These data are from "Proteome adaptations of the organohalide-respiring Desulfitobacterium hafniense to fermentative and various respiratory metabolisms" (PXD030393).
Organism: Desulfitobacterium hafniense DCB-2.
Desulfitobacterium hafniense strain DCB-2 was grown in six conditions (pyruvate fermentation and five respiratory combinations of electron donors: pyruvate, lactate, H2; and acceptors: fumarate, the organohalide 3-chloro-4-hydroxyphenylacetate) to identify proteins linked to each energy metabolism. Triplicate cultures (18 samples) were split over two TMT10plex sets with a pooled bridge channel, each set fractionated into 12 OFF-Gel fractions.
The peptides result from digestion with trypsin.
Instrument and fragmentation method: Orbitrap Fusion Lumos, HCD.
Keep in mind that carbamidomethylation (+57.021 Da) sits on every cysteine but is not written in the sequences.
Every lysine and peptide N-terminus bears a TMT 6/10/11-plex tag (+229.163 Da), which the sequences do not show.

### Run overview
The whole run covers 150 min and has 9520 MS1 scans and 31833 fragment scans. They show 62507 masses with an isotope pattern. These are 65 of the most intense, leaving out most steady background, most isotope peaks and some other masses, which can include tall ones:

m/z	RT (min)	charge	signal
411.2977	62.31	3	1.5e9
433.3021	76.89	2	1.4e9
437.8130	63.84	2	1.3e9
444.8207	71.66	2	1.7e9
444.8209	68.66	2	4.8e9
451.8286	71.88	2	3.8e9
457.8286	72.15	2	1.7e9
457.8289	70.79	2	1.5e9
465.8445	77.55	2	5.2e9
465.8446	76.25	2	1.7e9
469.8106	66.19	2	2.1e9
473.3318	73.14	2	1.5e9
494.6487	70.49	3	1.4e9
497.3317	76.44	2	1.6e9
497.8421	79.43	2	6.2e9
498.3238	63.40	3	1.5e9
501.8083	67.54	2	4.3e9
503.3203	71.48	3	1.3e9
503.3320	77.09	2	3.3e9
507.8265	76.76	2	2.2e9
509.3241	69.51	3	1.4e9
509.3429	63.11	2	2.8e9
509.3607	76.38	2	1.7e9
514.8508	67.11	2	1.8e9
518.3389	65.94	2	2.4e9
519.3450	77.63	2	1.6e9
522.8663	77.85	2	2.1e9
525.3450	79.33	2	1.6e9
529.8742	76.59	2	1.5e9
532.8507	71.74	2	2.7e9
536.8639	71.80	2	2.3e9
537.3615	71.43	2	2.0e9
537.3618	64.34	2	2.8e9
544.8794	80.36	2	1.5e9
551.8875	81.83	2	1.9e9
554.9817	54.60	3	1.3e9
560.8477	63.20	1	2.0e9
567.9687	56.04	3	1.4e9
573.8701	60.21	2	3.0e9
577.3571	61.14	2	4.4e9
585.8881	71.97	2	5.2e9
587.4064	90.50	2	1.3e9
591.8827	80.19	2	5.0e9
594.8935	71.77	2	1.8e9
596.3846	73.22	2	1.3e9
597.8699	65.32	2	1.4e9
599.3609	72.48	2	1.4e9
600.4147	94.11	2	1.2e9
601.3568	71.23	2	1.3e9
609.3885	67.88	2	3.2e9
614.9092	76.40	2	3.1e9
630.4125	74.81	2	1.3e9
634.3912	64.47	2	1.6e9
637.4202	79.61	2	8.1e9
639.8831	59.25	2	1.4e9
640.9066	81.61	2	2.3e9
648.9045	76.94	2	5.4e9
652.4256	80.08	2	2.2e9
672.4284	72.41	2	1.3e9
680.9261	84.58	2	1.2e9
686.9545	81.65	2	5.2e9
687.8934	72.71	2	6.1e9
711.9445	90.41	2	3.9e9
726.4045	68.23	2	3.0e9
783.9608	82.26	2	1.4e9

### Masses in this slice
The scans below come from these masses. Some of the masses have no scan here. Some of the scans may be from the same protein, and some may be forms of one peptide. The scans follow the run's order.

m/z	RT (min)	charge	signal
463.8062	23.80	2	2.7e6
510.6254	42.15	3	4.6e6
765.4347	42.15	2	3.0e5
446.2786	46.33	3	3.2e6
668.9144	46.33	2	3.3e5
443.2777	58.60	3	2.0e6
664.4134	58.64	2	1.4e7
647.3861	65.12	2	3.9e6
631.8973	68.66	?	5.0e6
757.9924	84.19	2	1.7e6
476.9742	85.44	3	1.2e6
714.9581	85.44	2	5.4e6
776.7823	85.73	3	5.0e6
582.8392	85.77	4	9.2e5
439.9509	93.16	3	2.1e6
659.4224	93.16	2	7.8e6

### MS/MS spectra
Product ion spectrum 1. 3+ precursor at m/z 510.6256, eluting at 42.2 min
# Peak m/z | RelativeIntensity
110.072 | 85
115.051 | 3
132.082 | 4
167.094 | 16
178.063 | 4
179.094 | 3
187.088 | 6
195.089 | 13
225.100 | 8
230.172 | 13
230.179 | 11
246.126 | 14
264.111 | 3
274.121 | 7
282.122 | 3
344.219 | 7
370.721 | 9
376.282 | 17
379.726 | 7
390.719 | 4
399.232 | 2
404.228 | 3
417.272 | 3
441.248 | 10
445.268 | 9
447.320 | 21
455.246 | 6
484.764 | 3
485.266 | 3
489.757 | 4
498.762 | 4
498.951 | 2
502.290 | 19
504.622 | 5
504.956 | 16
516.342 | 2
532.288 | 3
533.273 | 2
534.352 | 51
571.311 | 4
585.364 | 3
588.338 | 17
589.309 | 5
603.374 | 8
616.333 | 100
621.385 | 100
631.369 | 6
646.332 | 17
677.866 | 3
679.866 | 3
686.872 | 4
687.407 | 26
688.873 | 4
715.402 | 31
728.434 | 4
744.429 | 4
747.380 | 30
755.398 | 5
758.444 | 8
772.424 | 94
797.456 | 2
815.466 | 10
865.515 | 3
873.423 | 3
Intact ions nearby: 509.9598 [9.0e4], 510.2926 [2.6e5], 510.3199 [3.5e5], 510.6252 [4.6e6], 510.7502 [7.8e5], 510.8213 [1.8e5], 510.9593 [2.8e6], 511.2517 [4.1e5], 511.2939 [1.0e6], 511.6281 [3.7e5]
Interpretation: NTGNVGHSSAK (confidence 90%)
Protein: Methyl-accepting chemotaxis sensory transducer (Dhaf_0686, B8FVW4)
Assignments: 616.333 (b4), 621.385 (y4), 772.424 (b6), 110.072 (imm(H)), 534.352 (y3), 715.402 (b5), 687.407 (a5), 447.320 (y2), 502.290 (b3), 588.338 (a4), 376.282 (y1), 167.094 (int GH-CO), 230.172 (cleaved tag), 195.089 (int GH), 815.466 (y6), 445.268 (b2), 370.721 (y5-H2O 2+), 225.100 (int HS), 603.374 (y4-H2O), 758.444 (y5), 344.219 (b1), 379.726 (y5 2+), 455.246 (b7 2+), 755.398 (b6-NH3), 504.622 (parent-H2O 3+), 498.762 (b8 2+), 744.429 (a6), 489.757 (b8-H2O 2+), 282.122 (int GHS), 485.266 (b3-NH3), 264.111 (int GHS-H2O), 417.272 (a2), 516.342 (y3-H2O), 399.232 (y6-H2O 2+), 533.273 (b9-H2O 2+), 797.456 (y6-H2O)

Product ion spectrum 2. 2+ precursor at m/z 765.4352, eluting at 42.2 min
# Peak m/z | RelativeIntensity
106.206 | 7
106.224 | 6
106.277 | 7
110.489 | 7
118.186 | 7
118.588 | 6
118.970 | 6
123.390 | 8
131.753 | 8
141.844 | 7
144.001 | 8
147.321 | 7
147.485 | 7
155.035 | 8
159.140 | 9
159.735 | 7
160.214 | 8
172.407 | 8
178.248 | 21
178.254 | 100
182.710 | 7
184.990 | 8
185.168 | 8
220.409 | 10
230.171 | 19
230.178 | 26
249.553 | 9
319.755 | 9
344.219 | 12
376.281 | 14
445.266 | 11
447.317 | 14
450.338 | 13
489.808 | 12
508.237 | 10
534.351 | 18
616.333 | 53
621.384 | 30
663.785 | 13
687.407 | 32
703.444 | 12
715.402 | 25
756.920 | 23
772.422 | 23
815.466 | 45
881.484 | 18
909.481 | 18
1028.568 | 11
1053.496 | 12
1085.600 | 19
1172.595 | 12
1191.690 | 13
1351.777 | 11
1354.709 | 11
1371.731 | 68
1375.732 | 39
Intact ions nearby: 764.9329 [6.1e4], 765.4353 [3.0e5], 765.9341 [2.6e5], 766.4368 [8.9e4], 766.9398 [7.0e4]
The same neutral mass as scan 1, in a different charge state and at about the same time. The peaks in common include that scan's b4, b5, b6, y1, y2, y3, y4 and y6.
Interpretation: NTGNVGHSSAK (confidence 90%)
Protein: Methyl-accepting chemotaxis sensory transducer (Dhaf_0686, B8FVW4)
Assignments: 616.333 (b4), 815.466 (y6), 687.407 (a5), 621.384 (y4), 715.402 (b5), 756.920 (parent-NH3 2+), 772.422 (b6), 1085.600 (y9), 230.171 (cleaved tag), 534.351 (y3), 881.484 (a7), 909.481 (b7), 376.281 (y1), 447.317 (y2), 344.219 (b1), 445.266 (b2)

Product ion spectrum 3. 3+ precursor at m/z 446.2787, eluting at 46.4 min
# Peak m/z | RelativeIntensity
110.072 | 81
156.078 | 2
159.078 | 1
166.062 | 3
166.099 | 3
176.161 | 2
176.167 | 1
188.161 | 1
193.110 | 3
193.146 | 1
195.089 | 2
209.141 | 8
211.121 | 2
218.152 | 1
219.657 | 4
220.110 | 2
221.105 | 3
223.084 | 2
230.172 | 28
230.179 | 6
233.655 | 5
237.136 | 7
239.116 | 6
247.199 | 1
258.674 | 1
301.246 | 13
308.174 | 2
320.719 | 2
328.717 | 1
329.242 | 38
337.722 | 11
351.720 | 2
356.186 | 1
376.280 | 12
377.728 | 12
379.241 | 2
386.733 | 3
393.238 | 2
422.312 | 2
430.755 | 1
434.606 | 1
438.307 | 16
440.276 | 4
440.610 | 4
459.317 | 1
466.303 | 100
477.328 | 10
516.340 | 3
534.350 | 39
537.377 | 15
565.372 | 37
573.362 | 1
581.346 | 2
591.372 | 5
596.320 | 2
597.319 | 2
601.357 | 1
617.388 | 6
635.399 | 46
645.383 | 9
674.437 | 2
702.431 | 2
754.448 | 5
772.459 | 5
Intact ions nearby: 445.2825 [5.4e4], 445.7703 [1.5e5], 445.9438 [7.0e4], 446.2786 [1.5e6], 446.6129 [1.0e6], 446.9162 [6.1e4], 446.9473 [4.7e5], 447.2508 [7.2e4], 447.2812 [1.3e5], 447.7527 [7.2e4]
Interpretation: VHVHTGTK (confidence 99%)
Protein: Selenocysteine-specific elongation factor (Dhaf_4266, B8FUK1)
Assignments: 466.303 (b2), 110.072 (imm(H)), 635.399 (y4), 534.350 (y3), 329.242 (b1), 565.372 (b3), 230.172 (cleaved tag), 438.307 (a2), 537.377 (a3), 301.246 (a1), 377.728 (y5-H2O 2+), 376.280 (y1), 477.328 (y2), 209.141 (int HV-CO), 237.136 (int HV), 617.388 (y4-H2O), 239.116 (int HT), 754.448 (y5-H2O), 772.459 (y5), 233.655 (b2 2+), 440.610 (parent-H2O 3+ 13C), 440.276 (parent-H2O 3+), 386.733 (y5 2+), 221.105 (int HT-H2O), 516.340 (y3-H2O), 393.238 (b5-H2O 2+), 351.720 (b4 2+), 211.121 (int HT-CO), 702.431 (b4), 674.437 (a4), 459.317 (y2-H2O), 258.674 (y3-H2O 2+), 159.078 (int TG), 430.755 (b6 2+)

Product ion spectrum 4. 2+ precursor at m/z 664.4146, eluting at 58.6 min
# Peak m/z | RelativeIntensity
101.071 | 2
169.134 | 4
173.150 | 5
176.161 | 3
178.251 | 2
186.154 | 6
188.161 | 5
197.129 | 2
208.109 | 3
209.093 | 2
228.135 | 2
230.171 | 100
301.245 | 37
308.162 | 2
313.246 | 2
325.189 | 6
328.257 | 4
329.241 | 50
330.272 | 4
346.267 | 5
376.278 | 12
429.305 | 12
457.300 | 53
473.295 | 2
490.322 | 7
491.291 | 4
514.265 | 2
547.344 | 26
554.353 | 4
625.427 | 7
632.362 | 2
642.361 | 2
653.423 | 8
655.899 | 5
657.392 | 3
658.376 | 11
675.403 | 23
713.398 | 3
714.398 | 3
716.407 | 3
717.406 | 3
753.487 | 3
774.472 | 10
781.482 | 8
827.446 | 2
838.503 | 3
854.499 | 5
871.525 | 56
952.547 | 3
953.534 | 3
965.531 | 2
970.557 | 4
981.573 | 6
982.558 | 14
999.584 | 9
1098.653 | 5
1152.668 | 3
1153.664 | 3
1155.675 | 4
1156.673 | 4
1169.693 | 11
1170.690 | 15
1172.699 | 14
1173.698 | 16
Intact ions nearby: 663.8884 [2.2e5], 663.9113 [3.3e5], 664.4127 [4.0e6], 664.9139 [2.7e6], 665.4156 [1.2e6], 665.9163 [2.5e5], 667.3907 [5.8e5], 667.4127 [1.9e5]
Interpretation: VQPVQGNK (confidence 99%)
Protein: Sigma54 specific transcriptional regulator, Fis family (Dhaf_4608, B8FXK8)
Assignments: 230.171 (cleaved tag), 871.525 (y6), 457.300 (b2), 329.241 (b1), 301.245 (a1), 547.344 (y3), 675.403 (y4), 982.558 (y7-NH3), 429.305 (a2), 376.278 (y1), 658.376 (y4-NH3), 774.472 (y5), 999.584 (y7), 653.423 (b4), 781.482 (b5), 490.322 (y2), 625.427 (a4), 325.189 (int QPV), 854.499 (y6-NH3), 655.899 (parent-NH3 2+), 554.353 (b3), 169.134 (int PV-CO), 753.487 (a5), 838.503 (b6), 657.392 (y4-H2O), 952.547 (b7), 228.135 (int VQ), 473.295 (y2-NH3), 197.129 (int PV), 101.071 (imm(Q))

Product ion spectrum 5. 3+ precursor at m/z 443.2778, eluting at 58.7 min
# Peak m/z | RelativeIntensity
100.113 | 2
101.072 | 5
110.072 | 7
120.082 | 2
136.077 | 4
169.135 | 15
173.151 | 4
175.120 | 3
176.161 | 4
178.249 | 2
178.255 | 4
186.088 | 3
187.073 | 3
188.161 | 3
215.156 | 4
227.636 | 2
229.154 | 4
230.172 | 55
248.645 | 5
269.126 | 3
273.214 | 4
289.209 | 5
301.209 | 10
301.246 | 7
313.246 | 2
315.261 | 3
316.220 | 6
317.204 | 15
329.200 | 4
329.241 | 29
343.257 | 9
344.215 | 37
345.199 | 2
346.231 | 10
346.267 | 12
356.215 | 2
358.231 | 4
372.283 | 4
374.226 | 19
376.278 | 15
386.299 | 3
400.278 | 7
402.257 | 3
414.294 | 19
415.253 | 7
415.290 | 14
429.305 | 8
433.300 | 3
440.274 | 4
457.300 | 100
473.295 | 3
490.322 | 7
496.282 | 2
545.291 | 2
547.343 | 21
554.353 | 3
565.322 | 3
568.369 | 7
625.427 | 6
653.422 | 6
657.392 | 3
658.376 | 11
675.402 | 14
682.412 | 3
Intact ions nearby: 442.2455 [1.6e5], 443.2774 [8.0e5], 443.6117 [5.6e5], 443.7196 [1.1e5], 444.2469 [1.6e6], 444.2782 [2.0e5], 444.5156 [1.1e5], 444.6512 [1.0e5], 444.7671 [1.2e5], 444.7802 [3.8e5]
The same neutral mass as scan 4, at another charge and at about the same time. Recurring here: scan 4's b1, b2, b3, b4, y1, y2, y3 and y4.
Interpretation: VQPVQGNK (confidence 99%)
Protein: Sigma54 specific transcriptional regulator, Fis family (Dhaf_4608, B8FXK8)
Assignments: 457.300 (b2), 230.172 (cleaved tag), 329.241 (b1), 547.343 (y3), 376.278 (y1), 675.402 (y4), 658.376 (y4-NH3), 429.305 (a2), 301.246 (a1), 490.322 (y2), 625.427 (a4), 653.422 (b4), 101.072 (imm(Q)), 440.274 (b2-NH3), 554.353 (b3), 657.392 (y4-H2O), 473.295 (y2-NH3)

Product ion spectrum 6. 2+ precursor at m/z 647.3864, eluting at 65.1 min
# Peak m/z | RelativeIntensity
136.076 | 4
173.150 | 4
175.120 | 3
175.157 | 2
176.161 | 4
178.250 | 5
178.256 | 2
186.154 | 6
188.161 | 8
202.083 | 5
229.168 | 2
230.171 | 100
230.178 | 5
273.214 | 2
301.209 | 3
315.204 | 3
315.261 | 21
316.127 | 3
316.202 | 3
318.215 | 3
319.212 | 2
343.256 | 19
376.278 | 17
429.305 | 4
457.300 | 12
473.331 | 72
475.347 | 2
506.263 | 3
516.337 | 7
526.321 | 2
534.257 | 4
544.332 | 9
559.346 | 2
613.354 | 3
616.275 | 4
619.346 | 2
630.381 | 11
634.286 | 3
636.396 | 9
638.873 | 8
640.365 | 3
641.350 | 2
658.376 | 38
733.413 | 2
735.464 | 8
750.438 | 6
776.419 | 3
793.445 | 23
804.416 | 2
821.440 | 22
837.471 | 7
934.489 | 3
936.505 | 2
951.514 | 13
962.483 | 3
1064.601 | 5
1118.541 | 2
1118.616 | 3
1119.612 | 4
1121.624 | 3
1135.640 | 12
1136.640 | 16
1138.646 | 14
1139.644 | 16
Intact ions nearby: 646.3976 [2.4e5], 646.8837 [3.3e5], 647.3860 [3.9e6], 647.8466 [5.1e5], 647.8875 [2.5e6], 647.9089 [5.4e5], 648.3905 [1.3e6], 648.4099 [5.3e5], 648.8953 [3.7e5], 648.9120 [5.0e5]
Interpretation: INSNYPK (confidence 99%)
Protein: Sigma54 specific transcriptional regulator, Fis family (Dhaf_4608, B8FXK8)
Assignments: 230.171 (cleaved tag), 473.331 (y2), 658.376 (b4), 793.445 (a5), 821.440 (b5), 315.261 (a1), 343.256 (b1), 376.278 (y1), 951.514 (y6), 457.300 (b2), 630.381 (a4), 544.332 (b3), 636.396 (y3), 638.873 (parent-NH3 2+), 516.337 (a3), 837.471 (y5), 750.438 (y4), 202.083 (int NS), 429.305 (a2), 136.076 (imm(Y)), 640.365 (b4-H2O), 316.127 (int NSN), 934.489 (y6-NH3), 641.350 (b4-NH3), 733.413 (y4-NH3), 804.416 (b5-NH3), 526.321 (b3-H2O)

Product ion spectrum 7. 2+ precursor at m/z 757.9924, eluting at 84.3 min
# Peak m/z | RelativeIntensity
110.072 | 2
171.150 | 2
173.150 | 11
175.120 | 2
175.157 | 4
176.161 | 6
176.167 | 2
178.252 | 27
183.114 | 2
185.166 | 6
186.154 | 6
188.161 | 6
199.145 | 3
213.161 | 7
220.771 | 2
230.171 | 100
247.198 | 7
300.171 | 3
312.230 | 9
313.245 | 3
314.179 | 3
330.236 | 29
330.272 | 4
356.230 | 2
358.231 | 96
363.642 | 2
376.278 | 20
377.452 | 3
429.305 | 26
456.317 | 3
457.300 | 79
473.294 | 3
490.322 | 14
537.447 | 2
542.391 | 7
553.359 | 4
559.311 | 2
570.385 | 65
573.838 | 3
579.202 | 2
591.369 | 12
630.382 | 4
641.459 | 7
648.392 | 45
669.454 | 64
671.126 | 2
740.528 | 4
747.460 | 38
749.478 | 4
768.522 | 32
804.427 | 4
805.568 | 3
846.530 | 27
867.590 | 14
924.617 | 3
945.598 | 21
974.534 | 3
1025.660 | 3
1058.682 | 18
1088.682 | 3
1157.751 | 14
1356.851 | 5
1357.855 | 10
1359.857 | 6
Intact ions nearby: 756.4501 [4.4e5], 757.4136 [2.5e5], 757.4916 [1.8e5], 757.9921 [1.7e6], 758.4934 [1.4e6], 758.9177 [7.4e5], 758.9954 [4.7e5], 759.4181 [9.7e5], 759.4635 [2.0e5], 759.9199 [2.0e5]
Interpretation: QVIVVVGTNK (confidence 99%)
Protein: LUD domain-containing protein (Dhaf_0096, B8FY60)
Assignments: 230.171 (cleaved tag), 358.231 (b1), 457.300 (b2), 570.385 (b3), 669.454 (b4), 648.392 (y4), 747.460 (y5), 768.522 (b5), 330.236 (a1), 846.530 (y6), 429.305 (a2), 945.598 (y7), 376.278 (y1), 1058.682 (y8), 867.590 (b6), 1157.751 (y9), 490.322 (y2), 591.369 (y3), 312.230 (int VIV), 542.391 (a3), 213.161 (int VI), 641.459 (a4), 185.166 (int VI-CO), 630.382 (y4-H2O), 740.528 (a5), 749.478 (parent-NH3 2+), 553.359 (b3-NH3), 924.617 (b7), 1025.660 (b8), 199.145 (int VV), 171.150 (int VV-CO)

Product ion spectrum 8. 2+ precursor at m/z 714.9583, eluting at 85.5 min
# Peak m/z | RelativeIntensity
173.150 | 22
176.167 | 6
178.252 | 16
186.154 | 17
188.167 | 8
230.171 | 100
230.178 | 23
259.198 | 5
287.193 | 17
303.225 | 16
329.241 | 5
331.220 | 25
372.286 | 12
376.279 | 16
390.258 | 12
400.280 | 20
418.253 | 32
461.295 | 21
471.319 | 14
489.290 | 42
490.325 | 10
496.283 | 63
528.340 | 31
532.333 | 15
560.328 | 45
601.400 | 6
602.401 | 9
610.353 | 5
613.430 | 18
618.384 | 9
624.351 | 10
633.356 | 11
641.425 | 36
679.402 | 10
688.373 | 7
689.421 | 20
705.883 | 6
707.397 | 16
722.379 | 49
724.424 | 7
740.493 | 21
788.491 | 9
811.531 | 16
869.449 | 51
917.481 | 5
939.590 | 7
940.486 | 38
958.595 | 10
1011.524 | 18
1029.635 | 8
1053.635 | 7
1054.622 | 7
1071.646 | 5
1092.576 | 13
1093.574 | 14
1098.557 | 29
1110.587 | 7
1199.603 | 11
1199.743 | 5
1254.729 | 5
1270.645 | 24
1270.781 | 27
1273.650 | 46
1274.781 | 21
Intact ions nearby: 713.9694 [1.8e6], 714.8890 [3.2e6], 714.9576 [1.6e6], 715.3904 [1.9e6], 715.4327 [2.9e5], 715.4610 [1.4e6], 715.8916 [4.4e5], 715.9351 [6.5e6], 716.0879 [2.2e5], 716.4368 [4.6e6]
Interpretation: GLAGLVAQNK (confidence 99%)
Protein: Methyl-accepting chemotaxis sensory transducer (Dhaf_0686, B8FVW4)
Assignments: 230.171 (cleaved tag), 641.425 (b5), 528.340 (b4), 740.493 (b6), 400.280 (b2), 689.421 (y4), 613.430 (a5), 287.193 (b1), 811.531 (b7), 376.279 (y1), 471.319 (b3), 372.286 (a2), 490.325 (y2), 958.595 (y7), 788.491 (y5), 618.384 (y3), 1029.635 (y8), 1053.635 (b9), 939.590 (b8), 259.198 (a1)

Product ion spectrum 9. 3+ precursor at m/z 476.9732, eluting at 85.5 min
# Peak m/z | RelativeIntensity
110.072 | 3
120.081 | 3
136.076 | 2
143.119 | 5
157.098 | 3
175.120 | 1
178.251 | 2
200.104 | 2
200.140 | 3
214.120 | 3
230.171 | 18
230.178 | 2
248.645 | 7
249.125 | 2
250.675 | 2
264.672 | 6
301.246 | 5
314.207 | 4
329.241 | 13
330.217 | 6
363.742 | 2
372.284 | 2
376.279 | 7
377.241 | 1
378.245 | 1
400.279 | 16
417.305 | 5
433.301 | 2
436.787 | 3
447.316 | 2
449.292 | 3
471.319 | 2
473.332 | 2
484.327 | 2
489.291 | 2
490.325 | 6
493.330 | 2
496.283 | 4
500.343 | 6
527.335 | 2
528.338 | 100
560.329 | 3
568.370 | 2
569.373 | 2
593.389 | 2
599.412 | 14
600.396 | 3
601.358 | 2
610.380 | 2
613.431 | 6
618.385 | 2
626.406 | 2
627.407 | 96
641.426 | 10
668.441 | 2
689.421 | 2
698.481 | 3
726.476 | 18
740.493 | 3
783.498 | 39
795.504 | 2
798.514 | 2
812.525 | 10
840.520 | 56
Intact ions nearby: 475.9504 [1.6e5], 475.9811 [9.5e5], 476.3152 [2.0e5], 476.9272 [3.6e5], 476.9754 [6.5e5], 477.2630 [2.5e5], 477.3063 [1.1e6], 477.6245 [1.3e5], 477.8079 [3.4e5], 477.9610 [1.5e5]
The same neutral mass as scan 8, at another charge and at about the same time. The peaks in common include scan 8's b3, b4, b5, b6, y1, y2, y3 and y4.
Interpretation: GLAGLVAQNK (confidence 99%)
Protein: Methyl-accepting chemotaxis sensory transducer (Dhaf_0686, B8FVW4)
Assignments: 528.338 (b4), 230.171 (cleaved tag), 400.279 (b2), 641.426 (b5), 376.279 (y1), 500.343 (a4), 490.325 (y2), 613.431 (a5), 740.493 (b6), 689.421 (y4), 372.284 (a2), 618.385 (y3), 601.358 (y3-NH3), 471.319 (b3)

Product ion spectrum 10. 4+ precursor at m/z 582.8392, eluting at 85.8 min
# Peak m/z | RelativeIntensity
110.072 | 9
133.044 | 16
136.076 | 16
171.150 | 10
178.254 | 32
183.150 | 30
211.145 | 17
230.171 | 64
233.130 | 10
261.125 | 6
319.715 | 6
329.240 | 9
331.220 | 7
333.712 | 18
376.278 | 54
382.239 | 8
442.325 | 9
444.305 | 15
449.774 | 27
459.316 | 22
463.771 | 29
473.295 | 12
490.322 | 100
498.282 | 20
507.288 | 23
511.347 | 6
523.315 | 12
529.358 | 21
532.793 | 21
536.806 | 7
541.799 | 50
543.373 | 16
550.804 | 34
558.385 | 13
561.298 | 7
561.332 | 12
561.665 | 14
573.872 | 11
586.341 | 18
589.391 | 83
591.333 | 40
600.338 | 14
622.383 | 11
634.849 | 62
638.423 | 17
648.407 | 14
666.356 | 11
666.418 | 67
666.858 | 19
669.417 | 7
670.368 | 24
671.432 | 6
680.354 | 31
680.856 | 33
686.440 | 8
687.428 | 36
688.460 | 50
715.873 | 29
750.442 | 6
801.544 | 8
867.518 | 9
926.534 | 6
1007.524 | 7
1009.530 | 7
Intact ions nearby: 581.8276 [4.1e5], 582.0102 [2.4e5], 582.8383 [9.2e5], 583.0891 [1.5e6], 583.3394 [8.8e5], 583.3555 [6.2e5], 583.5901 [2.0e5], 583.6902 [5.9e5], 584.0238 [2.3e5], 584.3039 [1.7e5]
Interpretation: VISHPYSSVCAPIVVNK (confidence 99%)
Protein: Sigma54 specific transcriptional regulator, Fis family (Dhaf_4608, B8FXK8)
Assignments: 490.322 (y2), 589.391 (y3), 666.418 (b4), 230.171 (cleaved tag), 376.278 (y1), 541.799 (b8-H2O 2+), 688.460 (y4), 591.333 (b9-H2O 2+), 550.804 (b8 2+), 680.856 (b10 2+ 13C), 680.354 (b10 2+), 183.150 (int PI-CO), 463.771 (b6 2+), 715.873 (b11 2+), 507.288 (b7 2+), 529.358 (b3), 498.282 (b7-H2O 2+), 333.712 (b4 2+), 638.423 (a4), 211.145 (int PI), 133.044 (imm(C(cam))), 136.076 (imm(Y)), 600.338 (b9 2+), 648.407 (b4-H2O), 473.295 (y2-NH3), 233.130 (int PY-CO), 110.072 (imm(H)), 329.240 (b1), 442.325 (b2), 801.544 (y5), 382.239 (b5 2+), 261.125 (int PY), 671.432 (y4-NH3), 511.347 (b3-H2O), 926.534 (b6)

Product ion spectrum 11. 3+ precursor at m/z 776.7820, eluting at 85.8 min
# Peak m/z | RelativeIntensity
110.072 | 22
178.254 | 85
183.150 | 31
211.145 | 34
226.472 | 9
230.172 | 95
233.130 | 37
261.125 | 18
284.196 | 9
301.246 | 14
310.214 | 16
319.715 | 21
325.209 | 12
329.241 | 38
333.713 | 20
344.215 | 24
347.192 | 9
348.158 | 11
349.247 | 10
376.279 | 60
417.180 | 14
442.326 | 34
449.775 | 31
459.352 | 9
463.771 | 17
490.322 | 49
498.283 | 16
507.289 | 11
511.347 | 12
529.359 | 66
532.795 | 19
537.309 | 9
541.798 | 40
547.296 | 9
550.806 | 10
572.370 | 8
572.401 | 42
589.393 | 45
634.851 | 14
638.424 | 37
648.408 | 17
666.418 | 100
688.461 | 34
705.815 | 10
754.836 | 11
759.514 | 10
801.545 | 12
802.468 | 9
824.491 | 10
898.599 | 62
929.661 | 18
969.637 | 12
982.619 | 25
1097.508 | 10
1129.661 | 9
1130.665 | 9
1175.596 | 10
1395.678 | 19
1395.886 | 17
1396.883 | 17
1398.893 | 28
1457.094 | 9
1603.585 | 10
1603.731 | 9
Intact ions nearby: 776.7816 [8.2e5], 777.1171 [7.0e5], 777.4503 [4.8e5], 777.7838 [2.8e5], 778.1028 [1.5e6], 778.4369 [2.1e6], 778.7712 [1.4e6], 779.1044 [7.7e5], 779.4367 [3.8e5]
Same neutral mass as scan 10, in a different charge state and at about the same time. Shared peaks include scan 10's b6 2+, b7 2+, b8 2+, y1, y2, y3, y4 and y5.
Interpretation: VISHPYSSVCAPIVVNK (confidence 99%)
Protein: Sigma54 specific transcriptional regulator, Fis family (Dhaf_4608, B8FXK8)
Assignments: 666.418 (b4), 230.172 (cleaved tag), 529.359 (b3), 898.599 (y6), 376.279 (y1), 490.322 (y2), 589.393 (y3), 541.798 (b8-H2O 2+), 329.241 (b1), 233.130 (int PY-CO), 638.424 (a4), 442.326 (b2), 688.461 (y4), 211.145 (int PI), 183.150 (int PI-CO), 110.072 (imm(H)), 333.713 (b4 2+), 261.125 (int PY), 463.771 (b6 2+), 648.408 (b4-H2O), 498.283 (b7-H2O 2+), 310.214 (int PIV), 301.246 (a1), 511.347 (b3-H2O), 801.545 (y5), 969.637 (y7), 507.289 (b7 2+), 348.158 (int PYS), 550.806 (b8 2+), 1130.665 (y8 13C), 1129.661 (y8), 572.370 (y3-NH3)

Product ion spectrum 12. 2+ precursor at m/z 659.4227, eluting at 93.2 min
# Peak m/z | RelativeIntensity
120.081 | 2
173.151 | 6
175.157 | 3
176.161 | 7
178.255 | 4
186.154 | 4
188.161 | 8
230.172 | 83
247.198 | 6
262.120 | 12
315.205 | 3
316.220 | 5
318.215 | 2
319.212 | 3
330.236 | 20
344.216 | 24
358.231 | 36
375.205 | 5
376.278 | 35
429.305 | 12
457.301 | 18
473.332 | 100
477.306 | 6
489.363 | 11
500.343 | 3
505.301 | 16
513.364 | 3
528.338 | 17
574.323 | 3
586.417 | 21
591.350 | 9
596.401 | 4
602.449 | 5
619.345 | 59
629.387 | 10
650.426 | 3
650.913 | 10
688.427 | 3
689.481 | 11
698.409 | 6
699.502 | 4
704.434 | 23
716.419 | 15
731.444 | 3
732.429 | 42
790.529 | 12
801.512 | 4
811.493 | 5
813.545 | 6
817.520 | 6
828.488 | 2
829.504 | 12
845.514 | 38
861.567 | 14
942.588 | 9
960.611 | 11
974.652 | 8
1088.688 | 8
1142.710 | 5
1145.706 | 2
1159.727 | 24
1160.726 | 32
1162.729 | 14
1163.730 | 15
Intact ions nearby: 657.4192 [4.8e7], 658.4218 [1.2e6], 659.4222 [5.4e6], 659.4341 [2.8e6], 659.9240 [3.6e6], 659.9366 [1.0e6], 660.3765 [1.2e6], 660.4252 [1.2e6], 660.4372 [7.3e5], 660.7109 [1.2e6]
Interpretation: QFNILPK (confidence 99%)
Protein: Sigma54 specific transcriptional regulator, Fis family (Dhaf_4608, B8FXK8)
Assignments: 473.332 (y2), 230.172 (cleaved tag), 619.345 (b3), 732.429 (b4), 845.514 (b5), 358.231 (b1), 376.278 (y1), 704.434 (a4), 586.417 (y3), 330.236 (a1), 505.301 (b2), 262.120 (int FN), 960.611 (y6), 650.913 (parent-NH3 2+), 591.350 (a3), 817.520 (a5), 477.306 (a2), 813.545 (y5), 375.205 (int FNI), 699.502 (y4), 828.488 (b5-NH3), 120.081 (imm(F))

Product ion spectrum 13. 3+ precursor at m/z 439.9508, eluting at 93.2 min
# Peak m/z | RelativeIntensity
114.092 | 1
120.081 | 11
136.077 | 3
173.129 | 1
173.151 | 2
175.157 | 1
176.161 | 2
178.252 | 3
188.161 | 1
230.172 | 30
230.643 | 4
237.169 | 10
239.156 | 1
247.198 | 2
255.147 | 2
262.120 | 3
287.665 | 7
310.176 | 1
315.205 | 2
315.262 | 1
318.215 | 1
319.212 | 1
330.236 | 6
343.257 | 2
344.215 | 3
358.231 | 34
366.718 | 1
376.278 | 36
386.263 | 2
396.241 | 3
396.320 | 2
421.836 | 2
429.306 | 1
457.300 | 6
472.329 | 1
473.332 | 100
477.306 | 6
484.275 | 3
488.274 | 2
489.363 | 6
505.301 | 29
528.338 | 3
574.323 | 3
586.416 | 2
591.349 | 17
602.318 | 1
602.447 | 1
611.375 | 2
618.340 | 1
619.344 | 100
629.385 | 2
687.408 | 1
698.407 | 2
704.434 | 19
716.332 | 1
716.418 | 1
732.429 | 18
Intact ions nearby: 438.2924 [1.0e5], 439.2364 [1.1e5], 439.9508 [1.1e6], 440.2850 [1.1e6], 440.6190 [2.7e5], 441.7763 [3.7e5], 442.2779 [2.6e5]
Same neutral mass as scan 12, in a different charge state and at about the same time. The peaks in common include scan 12's b1, b2, b3, b4, y1, y2 and y3.
Interpretation: QFNILPK (confidence 99%)
Protein: Sigma54 specific transcriptional regulator, Fis family (Dhaf_4608, B8FXK8)
Assignments: 619.344 (b3), 473.332 (y2), 376.278 (y1), 358.231 (b1), 230.172 (cleaved tag), 505.301 (b2), 704.434 (a4), 732.429 (b4), 591.349 (a3), 120.081 (imm(F)), 237.169 (y2 2+), 330.236 (a1), 477.306 (a2), 262.120 (int FN), 586.416 (y3), 488.274 (b2-NH3), 602.318 (b3-NH3)

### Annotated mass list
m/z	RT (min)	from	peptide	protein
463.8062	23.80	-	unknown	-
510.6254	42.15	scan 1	NTGNVGHSSAK	Methyl-accepting chemotaxis sensory transducer (B8FVW4)
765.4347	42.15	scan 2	NTGNVGHSSAK	Methyl-accepting chemotaxis sensory transducer (B8FVW4)
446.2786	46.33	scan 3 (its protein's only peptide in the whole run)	VHVHTGTK	Selenocysteine-specific elongation factor (B8FUK1) (rests on one peptide)
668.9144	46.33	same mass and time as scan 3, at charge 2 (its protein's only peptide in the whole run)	VHVHTGTK	Selenocysteine-specific elongation factor (B8FUK1) (rests on one peptide)
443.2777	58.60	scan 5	VQPVQGNK	Sigma54 specific transcriptional regulator, Fis family (B8FXK8)
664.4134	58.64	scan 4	VQPVQGNK	Sigma54 specific transcriptional regulator, Fis family (B8FXK8)
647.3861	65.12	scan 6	INSNYPK	Sigma54 specific transcriptional regulator, Fis family (B8FXK8)
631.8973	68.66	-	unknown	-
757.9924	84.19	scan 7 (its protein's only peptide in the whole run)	QVIVVVGTNK	LUD domain-containing protein (B8FY60) (rests on one peptide)
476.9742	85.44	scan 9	GLAGLVAQNK	Methyl-accepting chemotaxis sensory transducer (B8FVW4)
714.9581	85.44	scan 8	GLAGLVAQNK	Methyl-accepting chemotaxis sensory transducer (B8FVW4)
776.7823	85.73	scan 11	VISHPYSSVCAPIVVNK	Sigma54 specific transcriptional regulator, Fis family (B8FXK8)
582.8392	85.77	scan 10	VISHPYSSVCAPIVVNK	Sigma54 specific transcriptional regulator, Fis family (B8FXK8)
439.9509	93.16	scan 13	QFNILPK	Sigma54 specific transcriptional regulator, Fis family (B8FXK8)
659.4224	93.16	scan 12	QFNILPK	Sigma54 specific transcriptional regulator, Fis family (B8FXK8)

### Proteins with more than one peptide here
- Scans 1, 2, 8 and 9: 2 peptides of Methyl-accepting chemotaxis sensory transducer (Dhaf_0686, B8FVW4). These scans cover residues 188-198 and 415-424 of its 425 residues.
- Scans 4, 5, 6, 10, 11, 12 and 13: 4 peptides of Sigma54 specific transcriptional regulator, Fis family (Dhaf_4608, B8FXK8). These scans cover residues 144-160, 471-477, 539-545 and 658-665 of its 666 residues.